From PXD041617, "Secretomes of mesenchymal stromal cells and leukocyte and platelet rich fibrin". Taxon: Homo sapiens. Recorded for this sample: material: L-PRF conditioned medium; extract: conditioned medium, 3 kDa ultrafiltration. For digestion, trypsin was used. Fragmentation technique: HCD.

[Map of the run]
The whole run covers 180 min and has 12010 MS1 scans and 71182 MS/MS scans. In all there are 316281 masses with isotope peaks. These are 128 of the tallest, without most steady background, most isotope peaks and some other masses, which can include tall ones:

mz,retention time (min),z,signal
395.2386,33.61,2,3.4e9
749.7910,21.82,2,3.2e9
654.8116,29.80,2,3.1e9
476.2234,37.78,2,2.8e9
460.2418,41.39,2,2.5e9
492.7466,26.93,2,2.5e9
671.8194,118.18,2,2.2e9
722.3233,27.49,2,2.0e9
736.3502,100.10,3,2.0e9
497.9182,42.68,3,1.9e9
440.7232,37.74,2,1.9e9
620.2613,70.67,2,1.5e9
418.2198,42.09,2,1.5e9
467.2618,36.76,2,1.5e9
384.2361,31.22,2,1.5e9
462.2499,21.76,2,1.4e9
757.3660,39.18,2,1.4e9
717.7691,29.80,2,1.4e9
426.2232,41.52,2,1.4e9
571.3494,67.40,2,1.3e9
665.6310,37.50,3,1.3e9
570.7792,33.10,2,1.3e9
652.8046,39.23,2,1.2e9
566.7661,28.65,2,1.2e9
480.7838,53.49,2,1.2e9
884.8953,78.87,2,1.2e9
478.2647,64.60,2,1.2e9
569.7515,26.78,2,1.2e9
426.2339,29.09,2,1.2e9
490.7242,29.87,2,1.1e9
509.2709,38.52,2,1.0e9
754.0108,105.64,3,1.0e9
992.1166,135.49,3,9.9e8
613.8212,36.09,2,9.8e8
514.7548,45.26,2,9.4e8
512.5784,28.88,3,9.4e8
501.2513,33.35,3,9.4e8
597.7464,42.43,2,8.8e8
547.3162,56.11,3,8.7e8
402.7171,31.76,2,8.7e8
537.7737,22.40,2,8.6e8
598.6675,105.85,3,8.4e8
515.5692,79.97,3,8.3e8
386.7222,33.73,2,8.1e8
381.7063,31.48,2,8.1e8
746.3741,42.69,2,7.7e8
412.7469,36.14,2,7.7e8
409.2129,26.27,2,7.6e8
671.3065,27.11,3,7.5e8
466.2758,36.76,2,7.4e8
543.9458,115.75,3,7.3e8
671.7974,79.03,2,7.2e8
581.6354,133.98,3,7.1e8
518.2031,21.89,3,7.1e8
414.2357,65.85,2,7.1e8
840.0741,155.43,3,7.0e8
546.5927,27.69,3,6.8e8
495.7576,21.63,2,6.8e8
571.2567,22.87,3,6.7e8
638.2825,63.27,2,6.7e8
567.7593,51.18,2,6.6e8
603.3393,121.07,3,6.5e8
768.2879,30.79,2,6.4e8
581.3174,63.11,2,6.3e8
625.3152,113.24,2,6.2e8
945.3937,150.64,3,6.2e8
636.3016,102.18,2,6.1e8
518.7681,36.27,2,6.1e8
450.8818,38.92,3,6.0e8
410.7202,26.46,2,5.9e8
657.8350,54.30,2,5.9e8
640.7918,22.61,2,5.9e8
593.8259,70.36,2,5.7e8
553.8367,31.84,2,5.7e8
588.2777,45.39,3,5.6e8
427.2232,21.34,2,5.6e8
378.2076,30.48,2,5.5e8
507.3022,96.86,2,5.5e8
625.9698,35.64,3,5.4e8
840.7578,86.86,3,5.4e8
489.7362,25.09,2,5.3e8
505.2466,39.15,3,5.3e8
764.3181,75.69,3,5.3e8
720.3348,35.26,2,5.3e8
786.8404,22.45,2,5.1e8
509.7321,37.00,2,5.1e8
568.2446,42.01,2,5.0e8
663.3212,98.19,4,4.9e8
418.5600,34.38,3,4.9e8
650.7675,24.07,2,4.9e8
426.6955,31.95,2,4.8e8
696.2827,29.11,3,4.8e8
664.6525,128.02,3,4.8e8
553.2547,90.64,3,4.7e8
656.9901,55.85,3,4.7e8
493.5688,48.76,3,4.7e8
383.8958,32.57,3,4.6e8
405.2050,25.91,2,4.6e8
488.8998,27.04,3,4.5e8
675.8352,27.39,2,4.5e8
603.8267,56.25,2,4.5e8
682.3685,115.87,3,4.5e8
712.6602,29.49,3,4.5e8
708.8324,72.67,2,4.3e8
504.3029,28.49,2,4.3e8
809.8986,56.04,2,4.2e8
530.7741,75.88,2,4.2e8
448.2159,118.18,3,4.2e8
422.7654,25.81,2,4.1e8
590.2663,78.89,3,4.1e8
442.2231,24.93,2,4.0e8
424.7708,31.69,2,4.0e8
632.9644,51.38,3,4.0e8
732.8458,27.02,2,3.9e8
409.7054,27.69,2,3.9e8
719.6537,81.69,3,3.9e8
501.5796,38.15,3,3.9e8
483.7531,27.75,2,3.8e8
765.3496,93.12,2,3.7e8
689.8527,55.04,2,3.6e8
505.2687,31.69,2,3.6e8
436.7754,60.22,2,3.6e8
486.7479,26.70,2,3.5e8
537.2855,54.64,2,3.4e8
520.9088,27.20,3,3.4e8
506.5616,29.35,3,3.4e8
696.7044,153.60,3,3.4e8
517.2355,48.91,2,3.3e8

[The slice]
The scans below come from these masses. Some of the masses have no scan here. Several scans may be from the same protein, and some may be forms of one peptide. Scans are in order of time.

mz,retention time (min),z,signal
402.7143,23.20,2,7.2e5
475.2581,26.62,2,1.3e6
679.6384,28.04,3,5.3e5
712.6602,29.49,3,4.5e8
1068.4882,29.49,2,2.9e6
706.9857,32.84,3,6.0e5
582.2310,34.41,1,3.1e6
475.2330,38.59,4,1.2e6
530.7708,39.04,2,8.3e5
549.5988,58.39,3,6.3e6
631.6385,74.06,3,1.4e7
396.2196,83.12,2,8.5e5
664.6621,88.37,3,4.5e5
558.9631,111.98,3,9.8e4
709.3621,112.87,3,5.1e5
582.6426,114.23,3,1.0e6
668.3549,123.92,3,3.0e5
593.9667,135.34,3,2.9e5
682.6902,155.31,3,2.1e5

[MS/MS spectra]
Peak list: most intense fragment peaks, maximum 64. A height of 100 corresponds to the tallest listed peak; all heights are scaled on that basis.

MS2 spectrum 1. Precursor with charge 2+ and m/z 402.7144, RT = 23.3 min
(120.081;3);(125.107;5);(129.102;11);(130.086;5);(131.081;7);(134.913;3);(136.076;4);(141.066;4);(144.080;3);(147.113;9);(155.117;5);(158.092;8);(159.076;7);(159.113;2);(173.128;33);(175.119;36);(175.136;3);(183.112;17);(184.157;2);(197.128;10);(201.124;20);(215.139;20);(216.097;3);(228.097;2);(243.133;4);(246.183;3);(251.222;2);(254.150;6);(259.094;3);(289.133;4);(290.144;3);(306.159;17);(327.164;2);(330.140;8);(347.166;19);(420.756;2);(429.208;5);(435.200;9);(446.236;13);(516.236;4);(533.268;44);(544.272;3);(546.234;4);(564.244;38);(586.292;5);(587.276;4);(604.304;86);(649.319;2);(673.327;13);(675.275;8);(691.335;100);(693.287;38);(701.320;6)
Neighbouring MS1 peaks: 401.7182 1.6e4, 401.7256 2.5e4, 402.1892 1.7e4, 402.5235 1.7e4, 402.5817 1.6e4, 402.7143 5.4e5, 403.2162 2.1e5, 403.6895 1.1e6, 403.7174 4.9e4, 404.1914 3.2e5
Best match: LSASVGDR - 99%
From: Immunoglobulin kappa light chain (P0DOX7) (or a close relative)
Fragment matches:
internal SA-CO	131.08
internal SA-H2O	141.07
y1-NH3	158.09
internal SA	159.08
a2	173.13
y1	175.12
b2-H2O	183.11
b2	201.12
b3-H2O	254.15
y2	290.14
y3-NH3	330.14
y3	347.17
y4-NH3	429.21
y4	446.24
y5-NH3	516.24
y5	533.27
y6-H2O	586.29
y6-NH3	587.28
y6	604.30
y7-H2O	673.33
y7	691.34

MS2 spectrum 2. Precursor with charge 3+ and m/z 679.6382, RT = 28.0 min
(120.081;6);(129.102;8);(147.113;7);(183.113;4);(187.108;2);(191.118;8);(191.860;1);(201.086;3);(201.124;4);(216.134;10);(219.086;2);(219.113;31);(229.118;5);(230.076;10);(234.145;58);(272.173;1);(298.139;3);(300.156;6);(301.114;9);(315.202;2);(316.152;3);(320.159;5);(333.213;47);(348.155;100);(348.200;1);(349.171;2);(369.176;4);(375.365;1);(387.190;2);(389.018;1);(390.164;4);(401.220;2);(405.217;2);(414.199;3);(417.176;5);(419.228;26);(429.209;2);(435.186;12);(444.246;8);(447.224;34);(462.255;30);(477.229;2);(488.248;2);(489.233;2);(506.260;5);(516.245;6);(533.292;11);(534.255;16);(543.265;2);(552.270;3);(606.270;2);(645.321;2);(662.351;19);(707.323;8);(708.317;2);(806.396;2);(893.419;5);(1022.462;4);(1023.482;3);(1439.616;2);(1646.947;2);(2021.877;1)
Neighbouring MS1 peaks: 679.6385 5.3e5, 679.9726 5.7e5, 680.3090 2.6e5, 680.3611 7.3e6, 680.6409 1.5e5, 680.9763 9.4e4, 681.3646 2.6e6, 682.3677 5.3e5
Best match: DNALQSGNSQESVTEQDSK - 99%
From: Immunoglobulin kappa light chain (P0DOX7) (or a close relative)
Fragment matches:
y1-H2O	129.10
y1	147.11
y2-H2O	216.13
b2	230.08
y2	234.15
internal ESV-H2O	298.14
b3	301.11
internal ESV	316.15
y3	349.17
b4	414.20
y4	477.23
y5	606.27
y6	707.32
y8	893.42
y9	1022.46

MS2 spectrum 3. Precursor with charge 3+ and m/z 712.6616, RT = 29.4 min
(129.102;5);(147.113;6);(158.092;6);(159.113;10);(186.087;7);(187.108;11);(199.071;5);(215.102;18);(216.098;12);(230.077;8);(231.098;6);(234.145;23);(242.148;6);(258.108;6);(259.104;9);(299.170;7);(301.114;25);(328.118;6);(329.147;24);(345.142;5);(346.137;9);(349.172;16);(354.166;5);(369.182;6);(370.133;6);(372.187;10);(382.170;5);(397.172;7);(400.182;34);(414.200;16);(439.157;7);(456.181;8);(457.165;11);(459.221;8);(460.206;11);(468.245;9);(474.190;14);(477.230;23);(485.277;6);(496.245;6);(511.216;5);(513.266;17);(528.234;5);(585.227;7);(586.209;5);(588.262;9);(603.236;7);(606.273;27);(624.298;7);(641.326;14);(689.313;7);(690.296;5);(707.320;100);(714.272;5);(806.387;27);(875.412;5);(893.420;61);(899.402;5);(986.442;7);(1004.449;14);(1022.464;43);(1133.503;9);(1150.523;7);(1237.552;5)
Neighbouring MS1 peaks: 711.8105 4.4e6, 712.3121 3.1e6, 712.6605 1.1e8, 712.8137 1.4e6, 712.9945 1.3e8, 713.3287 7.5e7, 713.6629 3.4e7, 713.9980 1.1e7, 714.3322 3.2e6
Relative to scan 2, the neutral mass is about 99.07 Da heavier. The peaks in common include that scan's y1, y2, y3, y4, y5, y6, y8 and y9. Shifted by that mass: scan 2's b2 to 329.15 (b3 here), b3 to 400.18 (b4 here), b4 to 513.27 (b5 here).
Best match: VDNALQSGNSQESVTEQDSK - 99%
From: Immunoglobulin kappa light chain (P0DOX7) (or a close relative)
Fragment matches:
y1-H2O	129.10
y1	147.11
internal NA-CO	158.09
internal NA	186.09
a2	187.11
b2	215.10
internal QS	216.10
internal DN	230.08
internal TE	231.10
y2	234.15
internal LQ	242.15
internal QE	258.11
internal SGN	259.10
internal NAL	299.17
internal DNA	301.11
b3	329.15
internal SQE	345.14
internal SGNS	346.14
y3	349.17
y6^2	354.17
a4	372.19
b4-H2O	382.17
b4	400.18
internal DNAL	414.20
y4-H2O	459.22
y4-NH3	460.21
y4	477.23
b5-NH3	496.25
b5	513.27
y5-H2O	588.26
y5	606.27
b6-NH3	624.30
b6	641.33
y6-H2O	689.31
y6-NH3	690.30
y6	707.32
y7	806.39
y8-H2O	875.41
y8	893.42
y9-H2O	1004.45
y9	1022.46
y10-NH3	1133.50
y10	1150.52
y11	1237.55

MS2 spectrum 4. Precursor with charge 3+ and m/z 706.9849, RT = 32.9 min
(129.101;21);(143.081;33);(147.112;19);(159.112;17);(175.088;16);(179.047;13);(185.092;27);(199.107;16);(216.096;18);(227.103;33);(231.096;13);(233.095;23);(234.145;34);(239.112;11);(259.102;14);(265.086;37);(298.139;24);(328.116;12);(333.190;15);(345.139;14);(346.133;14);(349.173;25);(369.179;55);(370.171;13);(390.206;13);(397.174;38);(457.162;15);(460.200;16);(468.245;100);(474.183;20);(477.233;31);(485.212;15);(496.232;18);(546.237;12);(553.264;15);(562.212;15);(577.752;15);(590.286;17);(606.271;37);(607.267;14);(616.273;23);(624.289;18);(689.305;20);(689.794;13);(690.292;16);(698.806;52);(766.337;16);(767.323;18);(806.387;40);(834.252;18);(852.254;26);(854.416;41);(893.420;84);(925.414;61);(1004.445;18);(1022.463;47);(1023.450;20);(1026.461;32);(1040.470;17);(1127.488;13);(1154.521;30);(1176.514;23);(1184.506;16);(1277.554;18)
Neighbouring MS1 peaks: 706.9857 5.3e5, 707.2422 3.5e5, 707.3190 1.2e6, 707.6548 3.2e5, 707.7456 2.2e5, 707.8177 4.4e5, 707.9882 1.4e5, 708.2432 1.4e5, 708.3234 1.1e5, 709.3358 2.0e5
Relative to scan 3, this peptide measures about 17.03 Da lighter. The peaks in common include that scan's y1, y2, y3, y4, y5, y7, y8 and y9. Shifted by that mass: that scan's b5 to 496.23, b6 to 624.29.
Best match: VDN(-nh3)ALQSGNSQESVTEQDSK - 55%; VDNALQ(-nh3)SGNSQESVTEQDSK - 5%
Same sequence; the site is what is uncertain.
From: Immunoglobulin kappa light chain (P0DOX7) (or a close relative), if the peptide is right
Fragment matches (best match):
y1-H2O	129.10
y1	147.11
y3^2	175.09
y2	234.15
internal SGN	259.10
internal SQE	345.14
internal SGNS	346.13
y3	349.17
internal DN(-nh3)AL	397.17
y4-NH3	460.20
a5	468.25
internal TEQD	474.18
y4	477.23
b5	496.23
y5	606.27
b6-NH3	607.27
b6	624.29
y6-H2O	689.31
y6-NH3	690.29
y7	806.39
y8	893.42
y9-H2O	1004.45
y9	1022.46

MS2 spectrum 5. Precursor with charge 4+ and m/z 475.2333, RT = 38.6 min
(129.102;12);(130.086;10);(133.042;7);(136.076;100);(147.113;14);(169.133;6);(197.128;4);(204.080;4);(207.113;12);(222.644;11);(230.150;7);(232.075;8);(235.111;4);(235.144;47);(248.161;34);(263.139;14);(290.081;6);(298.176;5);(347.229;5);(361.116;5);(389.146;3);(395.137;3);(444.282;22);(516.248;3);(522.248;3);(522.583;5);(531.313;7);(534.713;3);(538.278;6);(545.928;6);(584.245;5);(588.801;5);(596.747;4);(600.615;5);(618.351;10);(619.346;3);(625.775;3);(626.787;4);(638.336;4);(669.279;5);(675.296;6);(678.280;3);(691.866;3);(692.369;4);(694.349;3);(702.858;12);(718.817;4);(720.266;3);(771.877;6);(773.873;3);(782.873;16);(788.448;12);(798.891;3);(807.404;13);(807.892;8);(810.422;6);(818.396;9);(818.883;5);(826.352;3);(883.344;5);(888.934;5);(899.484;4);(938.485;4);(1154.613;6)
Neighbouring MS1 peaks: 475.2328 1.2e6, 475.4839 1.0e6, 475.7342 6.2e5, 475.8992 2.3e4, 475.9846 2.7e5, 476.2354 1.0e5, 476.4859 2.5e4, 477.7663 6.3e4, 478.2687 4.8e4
Best match: none found

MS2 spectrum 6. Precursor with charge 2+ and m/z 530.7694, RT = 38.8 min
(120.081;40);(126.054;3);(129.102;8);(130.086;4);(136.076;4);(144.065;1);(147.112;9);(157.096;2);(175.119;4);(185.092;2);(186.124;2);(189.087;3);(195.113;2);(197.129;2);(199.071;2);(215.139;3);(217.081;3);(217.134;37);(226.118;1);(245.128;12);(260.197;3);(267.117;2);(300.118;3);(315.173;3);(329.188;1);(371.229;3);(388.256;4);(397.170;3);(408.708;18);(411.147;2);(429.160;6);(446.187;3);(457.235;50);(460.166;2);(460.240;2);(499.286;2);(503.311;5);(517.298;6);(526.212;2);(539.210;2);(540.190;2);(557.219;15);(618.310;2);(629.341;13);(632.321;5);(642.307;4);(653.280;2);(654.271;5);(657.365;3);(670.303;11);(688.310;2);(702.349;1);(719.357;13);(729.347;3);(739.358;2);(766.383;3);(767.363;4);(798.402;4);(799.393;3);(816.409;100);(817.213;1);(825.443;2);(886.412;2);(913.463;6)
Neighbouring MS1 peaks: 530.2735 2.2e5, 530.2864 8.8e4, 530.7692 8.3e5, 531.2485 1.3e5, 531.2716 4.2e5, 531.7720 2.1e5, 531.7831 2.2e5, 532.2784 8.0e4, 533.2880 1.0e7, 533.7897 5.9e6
Best match: FPPSDEQLK - 99%
From: Immunoglobulin kappa light chain (P0DOX7) (or a close relative)
Fragment matches:
F immonium	120.08
y1-H2O	129.10
y1-NH3	130.09
y1	147.11
internal PS-CO	157.10
internal PS	185.09
internal PP	195.11
a2	217.13
b2	245.13
y2	260.20
internal PSD	300.12
y3-NH3	371.23
y3	388.26
internal PPSD	397.17
y7^2	408.71
internal PSDE	429.16
y8^2	457.24
internal SDEQ	460.17
y4-H2O	499.29
y4	517.30
internal PPSDE	526.21
internal PSDEQ	557.22
y5	632.32
internal PPSDEQ	654.27
internal PSDEQL	670.30
y6	719.36
y7-H2O	798.40
y7	816.41
y8	913.46

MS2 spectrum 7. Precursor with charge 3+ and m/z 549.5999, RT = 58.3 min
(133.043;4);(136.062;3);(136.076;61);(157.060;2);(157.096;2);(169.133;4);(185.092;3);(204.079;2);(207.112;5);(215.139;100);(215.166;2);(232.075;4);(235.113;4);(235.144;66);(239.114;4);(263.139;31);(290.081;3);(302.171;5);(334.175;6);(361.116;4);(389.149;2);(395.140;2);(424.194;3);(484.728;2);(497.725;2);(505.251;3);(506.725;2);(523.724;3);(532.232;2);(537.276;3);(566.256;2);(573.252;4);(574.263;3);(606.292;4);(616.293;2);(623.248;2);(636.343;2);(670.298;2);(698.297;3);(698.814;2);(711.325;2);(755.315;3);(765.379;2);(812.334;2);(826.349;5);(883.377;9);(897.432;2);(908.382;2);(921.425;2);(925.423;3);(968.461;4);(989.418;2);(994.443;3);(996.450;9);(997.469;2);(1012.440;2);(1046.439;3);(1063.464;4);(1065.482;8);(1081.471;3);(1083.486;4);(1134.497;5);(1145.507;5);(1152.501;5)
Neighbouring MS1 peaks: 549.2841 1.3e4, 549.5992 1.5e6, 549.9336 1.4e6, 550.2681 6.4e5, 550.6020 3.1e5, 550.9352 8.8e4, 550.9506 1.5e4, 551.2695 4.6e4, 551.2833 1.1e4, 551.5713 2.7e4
Best match: VYAC(cam)EVTHQGLSSPV - 80%
From: Immunoglobulin kappa light chain (P0DOX7) (or a close relative), if the peptide is right
Fragment matches:
C(cam) immonium	133.04
Y immonium	136.08
internal SP-CO	157.10
internal SP	185.09
internal AC(cam)-CO	204.08
y2	215.14
internal AC(cam)	232.08
a2	235.14
internal TH	239.11
b2	263.14
internal C(cam)E	290.08
y3	302.17
b3	334.18
internal AC(cam)E	361.12
internal C(cam)EV	389.15
internal YAC(cam)	395.14
internal THQG	424.19
b10^2	573.25
b5	623.25
b10	1145.51

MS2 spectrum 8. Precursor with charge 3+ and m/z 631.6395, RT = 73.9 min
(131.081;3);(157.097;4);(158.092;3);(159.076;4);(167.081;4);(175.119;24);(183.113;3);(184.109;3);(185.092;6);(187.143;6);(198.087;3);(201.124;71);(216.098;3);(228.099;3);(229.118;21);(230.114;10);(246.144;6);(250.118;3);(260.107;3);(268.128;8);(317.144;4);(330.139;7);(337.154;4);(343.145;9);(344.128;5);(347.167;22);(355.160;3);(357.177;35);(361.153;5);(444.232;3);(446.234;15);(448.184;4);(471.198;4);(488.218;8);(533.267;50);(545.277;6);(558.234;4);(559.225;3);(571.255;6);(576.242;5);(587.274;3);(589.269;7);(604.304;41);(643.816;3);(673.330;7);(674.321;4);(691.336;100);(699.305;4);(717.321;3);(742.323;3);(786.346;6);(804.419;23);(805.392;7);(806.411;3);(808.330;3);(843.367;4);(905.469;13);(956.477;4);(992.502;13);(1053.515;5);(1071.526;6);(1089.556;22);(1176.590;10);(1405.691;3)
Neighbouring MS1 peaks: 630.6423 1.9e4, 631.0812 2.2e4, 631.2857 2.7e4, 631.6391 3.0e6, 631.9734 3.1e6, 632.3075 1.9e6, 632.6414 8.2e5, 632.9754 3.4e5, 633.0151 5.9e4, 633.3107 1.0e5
Against scan 1, this peptide measures about 1088.48 Da heavier. Shared peaks include scan 1's y1, y3, y4, y5, y6 and y7.
Best match: DIQMTQSPSTLSASVGDR - 99%
From: Immunoglobulin kappa light chain (P0DOX7) (or a close relative)
Fragment matches:
internal SA-CO	131.08
internal VG	157.10
y1-NH3	158.09
internal SA	159.08
internal SP-H2O	167.08
y1	175.12
internal SP	185.09
internal QS-H2O	198.09
a2	201.12
internal QS	216.10
b2	229.12
internal TQ	230.11
internal QM	260.11
internal TQS	317.14
y3-NH3	330.14
internal QMT-H2O	343.15
y3	347.17
b3	357.18
internal QMT	361.15
y9-H2O^2	444.23
y4	446.23
internal MTQS	448.18
b4	488.22
y5	533.27
y11^2	545.28
b5-H2O	571.26
y6-NH3	587.27
b5	589.27
y6	604.30
y13-H2O^2	643.82
y7-H2O	673.33
y7	691.34
b6	717.32
b7-H2O	786.35
y8	804.42
y9	905.47
y10	992.50
y11	1089.56
y12	1176.59
y14	1405.69

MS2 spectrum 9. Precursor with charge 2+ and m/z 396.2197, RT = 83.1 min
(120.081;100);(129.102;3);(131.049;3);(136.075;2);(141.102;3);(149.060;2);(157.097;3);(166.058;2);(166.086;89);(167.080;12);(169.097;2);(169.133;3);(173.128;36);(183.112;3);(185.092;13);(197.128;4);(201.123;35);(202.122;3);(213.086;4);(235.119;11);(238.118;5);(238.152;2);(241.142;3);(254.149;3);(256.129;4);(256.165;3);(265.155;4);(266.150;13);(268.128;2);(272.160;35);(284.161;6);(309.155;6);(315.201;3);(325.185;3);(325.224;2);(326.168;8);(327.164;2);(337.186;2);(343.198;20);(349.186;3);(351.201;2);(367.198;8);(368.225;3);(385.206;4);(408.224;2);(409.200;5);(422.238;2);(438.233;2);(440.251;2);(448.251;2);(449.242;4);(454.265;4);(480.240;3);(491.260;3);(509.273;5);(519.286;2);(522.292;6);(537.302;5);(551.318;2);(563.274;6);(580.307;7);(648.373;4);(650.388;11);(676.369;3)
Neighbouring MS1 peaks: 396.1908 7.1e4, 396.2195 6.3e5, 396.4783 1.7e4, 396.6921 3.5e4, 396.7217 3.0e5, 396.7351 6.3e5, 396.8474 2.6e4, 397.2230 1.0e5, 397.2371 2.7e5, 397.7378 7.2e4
Best match: TVAAPSVF - 99%
From: Immunoglobulin kappa light chain (P0DOX7) (or a close relative)
Fragment matches:
F immonium	120.08
internal AP-CO	141.10
internal PS-CO	157.10
y1	166.09
internal PS-H2O	167.08
internal AP	169.10
a2	173.13
b2-H2O	183.11
internal PS	185.09
b2	201.12
internal APS-H2O	238.12
b3-H2O	254.15
internal APS	256.13
y2	265.16
internal PSV-H2O	266.15
b3	272.16
internal PSV	284.16
a4	315.20
b4-H2O	325.19
internal AAPS	327.16
b4	343.20
b5-H2O	422.24
b5	440.25
y4	449.24
b6-H2O	509.27

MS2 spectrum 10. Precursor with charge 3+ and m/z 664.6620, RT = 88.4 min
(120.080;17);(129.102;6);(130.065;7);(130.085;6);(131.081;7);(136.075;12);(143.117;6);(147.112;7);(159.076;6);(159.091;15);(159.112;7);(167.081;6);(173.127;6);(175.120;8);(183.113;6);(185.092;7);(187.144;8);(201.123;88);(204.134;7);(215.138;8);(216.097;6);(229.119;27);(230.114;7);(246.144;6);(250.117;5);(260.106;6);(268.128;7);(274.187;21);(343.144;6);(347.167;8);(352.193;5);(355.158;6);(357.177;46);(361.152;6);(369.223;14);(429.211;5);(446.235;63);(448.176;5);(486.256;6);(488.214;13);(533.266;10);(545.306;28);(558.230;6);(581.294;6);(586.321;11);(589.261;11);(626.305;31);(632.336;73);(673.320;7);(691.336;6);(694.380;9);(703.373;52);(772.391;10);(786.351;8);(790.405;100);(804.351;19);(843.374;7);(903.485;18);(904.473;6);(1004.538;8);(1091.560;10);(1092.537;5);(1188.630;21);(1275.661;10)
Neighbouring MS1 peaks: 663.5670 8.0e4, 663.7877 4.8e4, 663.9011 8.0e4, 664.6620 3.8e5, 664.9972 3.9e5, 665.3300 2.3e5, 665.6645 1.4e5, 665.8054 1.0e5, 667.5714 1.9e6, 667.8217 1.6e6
Compared with scan 8, this peptide measures about 99.07 Da heavier. Shared peaks include that scan's b2, b3, b4 and b5. Shifted by that mass: scan 8's y1 to 274.19 (y2 here), y3 to 446.24 (y4 here), y4 to 545.31 (y5 here), y5 to 632.34 (y6 here), y6 to 703.37 (y7 here).
Best match: DIQMTQSPSTLSASVGDRV - 99%
From: Immunoglobulin kappa light chain (P0DOX7) (or a close relative)
Fragment matches:
internal SA-CO	131.08
internal SA	159.08
internal SP-H2O	167.08
internal SP	185.09
internal TL-CO	187.14
a2	201.12
internal TL	215.14
internal QS	216.10
b2	229.12
internal TQ	230.11
internal QM	260.11
y2	274.19
internal QMT-H2O	343.14
y7^2	352.19
b3	357.18
internal QMT	361.15
y4-NH3	429.21
y4	446.24
internal PSTLS	486.26
b4	488.21
y5	545.31
b5	589.26
y6	632.34
y7	703.37
y8-H2O	772.39
b7-H2O	786.35
y8	790.41
b7	804.35
y9	903.49
y10	1004.54
y11	1091.56
y12	1188.63
y13	1275.66

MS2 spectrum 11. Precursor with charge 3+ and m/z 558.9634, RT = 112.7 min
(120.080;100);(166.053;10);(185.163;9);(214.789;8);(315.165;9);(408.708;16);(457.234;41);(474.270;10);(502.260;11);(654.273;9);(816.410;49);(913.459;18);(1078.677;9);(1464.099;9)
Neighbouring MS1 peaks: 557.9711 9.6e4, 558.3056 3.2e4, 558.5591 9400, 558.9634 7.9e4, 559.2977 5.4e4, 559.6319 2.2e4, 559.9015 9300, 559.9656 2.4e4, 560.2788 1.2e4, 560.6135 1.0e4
Compared with scan 6, this peptide measures about 614.34 Da heavier. Recurring here: that scan's y7, y7^2, y8 and y8^2.
Best match: APSVFIFPPSDEQLK - 60%
From: Immunoglobulin kappa light chain (P0DOX7) (or a close relative), if the peptide is right
Fragment matches:
F immonium	120.08
y7^2	408.71
y8^2	457.23
a5	474.27
b5	502.26
internal PPSDEQ	654.27
y7	816.41
y8	913.46

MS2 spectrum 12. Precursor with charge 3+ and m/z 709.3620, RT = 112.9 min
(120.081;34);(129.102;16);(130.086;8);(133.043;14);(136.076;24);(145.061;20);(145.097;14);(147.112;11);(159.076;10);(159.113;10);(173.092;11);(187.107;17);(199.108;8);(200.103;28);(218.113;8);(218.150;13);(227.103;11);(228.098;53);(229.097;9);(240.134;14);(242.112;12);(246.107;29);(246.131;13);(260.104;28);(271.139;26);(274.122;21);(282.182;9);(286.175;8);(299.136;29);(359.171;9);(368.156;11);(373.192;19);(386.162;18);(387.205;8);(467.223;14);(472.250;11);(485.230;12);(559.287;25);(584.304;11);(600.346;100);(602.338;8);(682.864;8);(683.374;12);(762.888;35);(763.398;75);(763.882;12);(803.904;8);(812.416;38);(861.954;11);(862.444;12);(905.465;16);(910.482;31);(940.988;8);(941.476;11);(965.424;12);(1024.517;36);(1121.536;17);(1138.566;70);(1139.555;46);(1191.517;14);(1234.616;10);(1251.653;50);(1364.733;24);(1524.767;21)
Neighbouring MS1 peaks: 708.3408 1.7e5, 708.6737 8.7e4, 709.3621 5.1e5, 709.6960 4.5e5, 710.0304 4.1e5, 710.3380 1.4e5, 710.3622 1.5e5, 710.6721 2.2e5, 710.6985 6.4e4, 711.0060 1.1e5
Best match: SGTASVVC(cam)LLNNFYPREAK - 99%
From: Immunoglobulin kappa light chain (P0DOX7) (or a close relative)
Fragment matches:
F immonium	120.08
y1-H2O	129.10
y1-NH3	130.09
C(cam) immonium	133.04
Y immonium	136.08
b2	145.06
internal TA-CO	145.10
y1	147.11
internal GT	159.08
internal SV-CO	159.11
internal TA	173.09
internal SV	187.11
a3	218.11
y2	218.15
b3-H2O	228.10
b3	246.11
internal VC(cam)	260.10
internal C(cam)L	274.12
internal SVV	286.18
b4-H2O	299.14
internal VC(cam)L	373.19
b5-H2O	386.16
internal C(cam)LL	387.21
b6-H2O	485.23
b7-H2O	584.30
y5	600.35
y11^2	682.86
y12^2	762.89
y6	763.40
y13-NH3^2	803.90
y13^2	812.42
y14^2	861.95
y15^2	905.47
y7	910.48
y16^2	940.99
y8	1024.52
y9-NH3	1121.54
y9	1138.57
y10-NH3	1234.62
y10	1251.65
y11	1364.73
y12	1524.77

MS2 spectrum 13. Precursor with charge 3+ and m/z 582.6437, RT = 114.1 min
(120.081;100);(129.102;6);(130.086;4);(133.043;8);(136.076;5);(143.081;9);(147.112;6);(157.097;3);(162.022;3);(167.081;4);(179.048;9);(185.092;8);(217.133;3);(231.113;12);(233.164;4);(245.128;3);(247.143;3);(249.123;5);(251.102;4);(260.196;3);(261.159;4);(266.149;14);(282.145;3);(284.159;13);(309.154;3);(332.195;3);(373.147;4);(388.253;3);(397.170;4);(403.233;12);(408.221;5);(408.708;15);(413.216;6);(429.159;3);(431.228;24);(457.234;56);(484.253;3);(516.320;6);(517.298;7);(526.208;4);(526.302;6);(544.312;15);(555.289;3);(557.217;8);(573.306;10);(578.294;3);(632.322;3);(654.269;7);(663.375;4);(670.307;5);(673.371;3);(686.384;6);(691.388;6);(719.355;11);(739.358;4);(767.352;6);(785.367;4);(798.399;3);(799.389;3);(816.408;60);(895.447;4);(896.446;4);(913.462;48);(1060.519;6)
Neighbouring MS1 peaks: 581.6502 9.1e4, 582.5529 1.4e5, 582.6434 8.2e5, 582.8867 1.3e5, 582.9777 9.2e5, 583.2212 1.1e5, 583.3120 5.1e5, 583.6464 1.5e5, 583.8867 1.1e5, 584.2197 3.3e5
Against scan 6, this peptide measures about 685.39 Da heavier. Recurring here: scan 6's y3, y4, y5, y6, y7, y7^2, y8 and y8^2.
Best match: AAPSVFIFPPSDEQLK - 99%
From: Immunoglobulin kappa light chain (P0DOX7) (or a close relative)
Fragment matches:
F immonium	120.08
y1-H2O	129.10
y1-NH3	130.09
b2	143.08
y1	147.11
internal PS-CO	157.10
internal PS-H2O	167.08
internal PS	185.09
internal FP-CO	217.13
internal FI-CO	233.16
internal FP	245.13
internal VF	247.14
y2	260.20
internal FI	261.16
internal PSV-H2O	266.15
internal PPS	282.15
internal PSV	284.16
b4-H2O	309.15
y3	388.25
internal PPSD	397.17
b5-H2O	408.22
y7^2	408.71
internal PSDE	429.16
internal PSVF	431.23
y8^2	457.23
y4	517.30
internal PSVFI	544.31
b6-H2O	555.29
internal PSDEQ	557.22
b6	573.31
y5	632.32
internal PPSDEQ	654.27
internal PSDEQL	670.31
b7	686.38
y6	719.36
y7-H2O	798.40
y7-NH3	799.39
y7	816.41
y8-H2O	895.45
y8	913.46
y9	1060.52

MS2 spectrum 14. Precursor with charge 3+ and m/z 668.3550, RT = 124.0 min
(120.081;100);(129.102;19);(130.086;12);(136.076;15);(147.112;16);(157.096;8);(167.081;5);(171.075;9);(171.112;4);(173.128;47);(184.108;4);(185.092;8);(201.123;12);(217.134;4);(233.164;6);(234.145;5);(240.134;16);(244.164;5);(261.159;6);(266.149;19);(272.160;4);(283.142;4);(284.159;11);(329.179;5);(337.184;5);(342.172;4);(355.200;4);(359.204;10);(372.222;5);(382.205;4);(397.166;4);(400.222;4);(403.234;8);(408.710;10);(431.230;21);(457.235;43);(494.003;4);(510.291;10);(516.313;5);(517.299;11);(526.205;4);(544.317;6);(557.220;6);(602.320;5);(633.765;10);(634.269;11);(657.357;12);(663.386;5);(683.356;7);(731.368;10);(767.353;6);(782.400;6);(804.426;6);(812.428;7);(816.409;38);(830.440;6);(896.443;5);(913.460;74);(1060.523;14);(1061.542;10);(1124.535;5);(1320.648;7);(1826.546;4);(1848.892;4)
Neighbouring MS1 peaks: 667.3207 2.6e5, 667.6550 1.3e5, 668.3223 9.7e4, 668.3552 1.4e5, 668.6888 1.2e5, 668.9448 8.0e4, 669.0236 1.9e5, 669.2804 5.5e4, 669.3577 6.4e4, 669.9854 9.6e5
Compared with scan 13, the neutral mass is about 257.13 Da heavier. The peaks in common include scan 13's y1, y4, y7, y7^2, y8, y8^2 and y9. Moved by the same mass: scan 13's b2 to 400.22 (b5 here), b6 to 830.44 (b9 here).
Best match: GTVAAPSVFIFPPSDEQLK - 90%
From: Immunoglobulin kappa light chain (P0DOX7)
Fragment matches:
F immonium	120.08
y1-H2O	129.10
y1-NH3	130.09
y1	147.11
internal PS-CO	157.10
internal PS-H2O	167.08
internal VA	171.11
internal TV-CO	173.13
internal PS	185.09
internal TV	201.12
internal FI-CO	233.16
b3-H2O	240.13
internal FI	261.16
internal PSV-H2O	266.15
internal TVA	272.16
internal PSV	284.16
b4	329.18
internal APSV	355.20
a5	372.22
b5-H2O	382.21
b5	400.22
y7^2	408.71
internal PSVF	431.23
y8^2	457.24
y4	517.30
internal PSDEQ	557.22
b9-H2O	812.43
y7	816.41
b9	830.44
y8-NH3	896.44
y8	913.46
y9	1060.52

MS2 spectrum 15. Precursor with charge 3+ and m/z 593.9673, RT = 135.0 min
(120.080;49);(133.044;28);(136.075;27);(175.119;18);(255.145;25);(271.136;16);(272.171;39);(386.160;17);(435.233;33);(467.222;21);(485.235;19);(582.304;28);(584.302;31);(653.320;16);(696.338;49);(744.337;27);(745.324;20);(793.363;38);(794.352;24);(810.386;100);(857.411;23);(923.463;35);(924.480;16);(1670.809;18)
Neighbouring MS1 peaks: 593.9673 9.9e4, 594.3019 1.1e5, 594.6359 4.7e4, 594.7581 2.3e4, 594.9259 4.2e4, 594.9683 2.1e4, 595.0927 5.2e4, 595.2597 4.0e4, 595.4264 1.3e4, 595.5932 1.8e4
Best match: SGT(-h2o)ASVVC(cam)LLNNFYPR - 35%; SGTAS(-h2o)VVC(cam)LLNNFYPR - 30%; S(-h2o)GTASVVC(cam)LLNNFYPR - 25%
Same sequence; the site is what is uncertain.
From: Immunoglobulin kappa light chain (P0DOX7) (or a close relative)
Fragment matches (best match):
F immonium	120.08
C(cam) immonium	133.04
Y immonium	136.08
y1	175.12
y2-NH3	255.15
y2	272.17
b5	386.16
y3	435.23
b6-H2O	467.22
b6	485.24
y4	582.30
b7	584.30
y5	696.34
b8	744.34
y6-NH3	793.36
y6	810.39
b9	857.41
y7	923.46

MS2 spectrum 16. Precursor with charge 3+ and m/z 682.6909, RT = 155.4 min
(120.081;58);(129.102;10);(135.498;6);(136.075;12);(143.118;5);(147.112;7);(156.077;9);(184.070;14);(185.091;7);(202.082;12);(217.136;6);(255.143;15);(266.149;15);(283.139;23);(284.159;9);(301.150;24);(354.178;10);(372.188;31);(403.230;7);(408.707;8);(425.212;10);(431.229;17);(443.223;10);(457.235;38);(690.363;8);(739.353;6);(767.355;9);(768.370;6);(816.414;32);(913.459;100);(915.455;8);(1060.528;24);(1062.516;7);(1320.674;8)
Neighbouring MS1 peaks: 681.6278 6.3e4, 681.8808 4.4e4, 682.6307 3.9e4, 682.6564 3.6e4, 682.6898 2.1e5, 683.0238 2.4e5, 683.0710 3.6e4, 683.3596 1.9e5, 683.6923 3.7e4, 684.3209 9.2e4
Against scan 14, this peptide measures about 43.01 Da heavier. Shared peaks include that scan's y1, y7, y7^2, y8, y8^2 and y9. Moved by the same mass: that scan's b4 to 372.19, b5 to 443.22.
Best match: (carb)-GTVAAPSVFIFPPSDEQLK - 80%
From: Immunoglobulin kappa light chain (P0DOX7), if the peptide is right
Fragment matches:
F immonium	120.08
y1-H2O	129.10
y1	147.11
b2-H2O	184.07
internal PS	185.09
b2	202.08
internal PSV-H2O	266.15
b3-H2O	283.14
internal PSV	284.16
b3	301.15
b4-H2O	354.18
b4	372.19
y7^2	408.71
b5-H2O	425.21
internal PSVF	431.23
b5	443.22
y8^2	457.24
y7	816.41
y8	913.46
y9	1060.53
y11	1320.67

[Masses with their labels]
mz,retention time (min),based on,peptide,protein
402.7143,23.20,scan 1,LSASVGDR,Immunoglobulin kappa light chain (P0DOX7) (or a close relative)
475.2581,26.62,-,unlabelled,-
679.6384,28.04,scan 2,DNALQSGNSQESVTEQDSK,Immunoglobulin kappa light chain (P0DOX7) (or a close relative)
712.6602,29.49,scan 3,VDNALQSGNSQESVTEQDSK,Immunoglobulin kappa light chain (P0DOX7) (or a close relative)
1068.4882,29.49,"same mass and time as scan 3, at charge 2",VDNALQSGNSQESVTEQDSK,Immunoglobulin kappa light chain (P0DOX7) (or a close relative)
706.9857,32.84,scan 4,VDN(-nh3)ALQSGNSQESVTEQDSK (uncertain),"Immunoglobulin kappa light chain (P0DOX7) (or a close relative), if the peptide is right"
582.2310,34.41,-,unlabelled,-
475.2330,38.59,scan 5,unlabelled,-
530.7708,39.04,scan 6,FPPSDEQLK,Immunoglobulin kappa light chain (P0DOX7) (or a close relative)
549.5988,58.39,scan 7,VYAC(cam)EVTHQGLSSPV (uncertain),"Immunoglobulin kappa light chain (P0DOX7) (or a close relative), if the peptide is right"
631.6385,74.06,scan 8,DIQMTQSPSTLSASVGDR,Immunoglobulin kappa light chain (P0DOX7) (or a close relative)
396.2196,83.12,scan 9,TVAAPSVF,Immunoglobulin kappa light chain (P0DOX7) (or a close relative)
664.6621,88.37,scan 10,DIQMTQSPSTLSASVGDRV,Immunoglobulin kappa light chain (P0DOX7) (or a close relative)
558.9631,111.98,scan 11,APSVFIFPPSDEQLK (uncertain),"Immunoglobulin kappa light chain (P0DOX7) (or a close relative), if the peptide is right"
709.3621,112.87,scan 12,SGTASVVC(cam)LLNNFYPREAK,Immunoglobulin kappa light chain (P0DOX7) (or a close relative)
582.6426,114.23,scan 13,AAPSVFIFPPSDEQLK,Immunoglobulin kappa light chain (P0DOX7) (or a close relative)
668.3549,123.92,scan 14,GTVAAPSVFIFPPSDEQLK,Immunoglobulin kappa light chain (P0DOX7)
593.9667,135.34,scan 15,SGT(-h2o)ASVVC(cam)LLNNFYPR (site uncertain),Immunoglobulin kappa light chain (P0DOX7) (or a close relative)
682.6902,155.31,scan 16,(carb)-GTVAAPSVFIFPPSDEQLK (uncertain),"Immunoglobulin kappa light chain (P0DOX7), if the peptide is right"

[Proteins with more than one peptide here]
- Scans 1, 2, 3, 6, 8, 9, 10, 12, 13, 14 and 15: 11 peptides of Immunoglobulin kappa light chain (P0DOX7). These scans cover residues 1-19, 108-145 and 150-169 of its 214 residues. 10 of the peptides could also come from a close relative. Scans 4, 7, 11 and 16 may belong here too.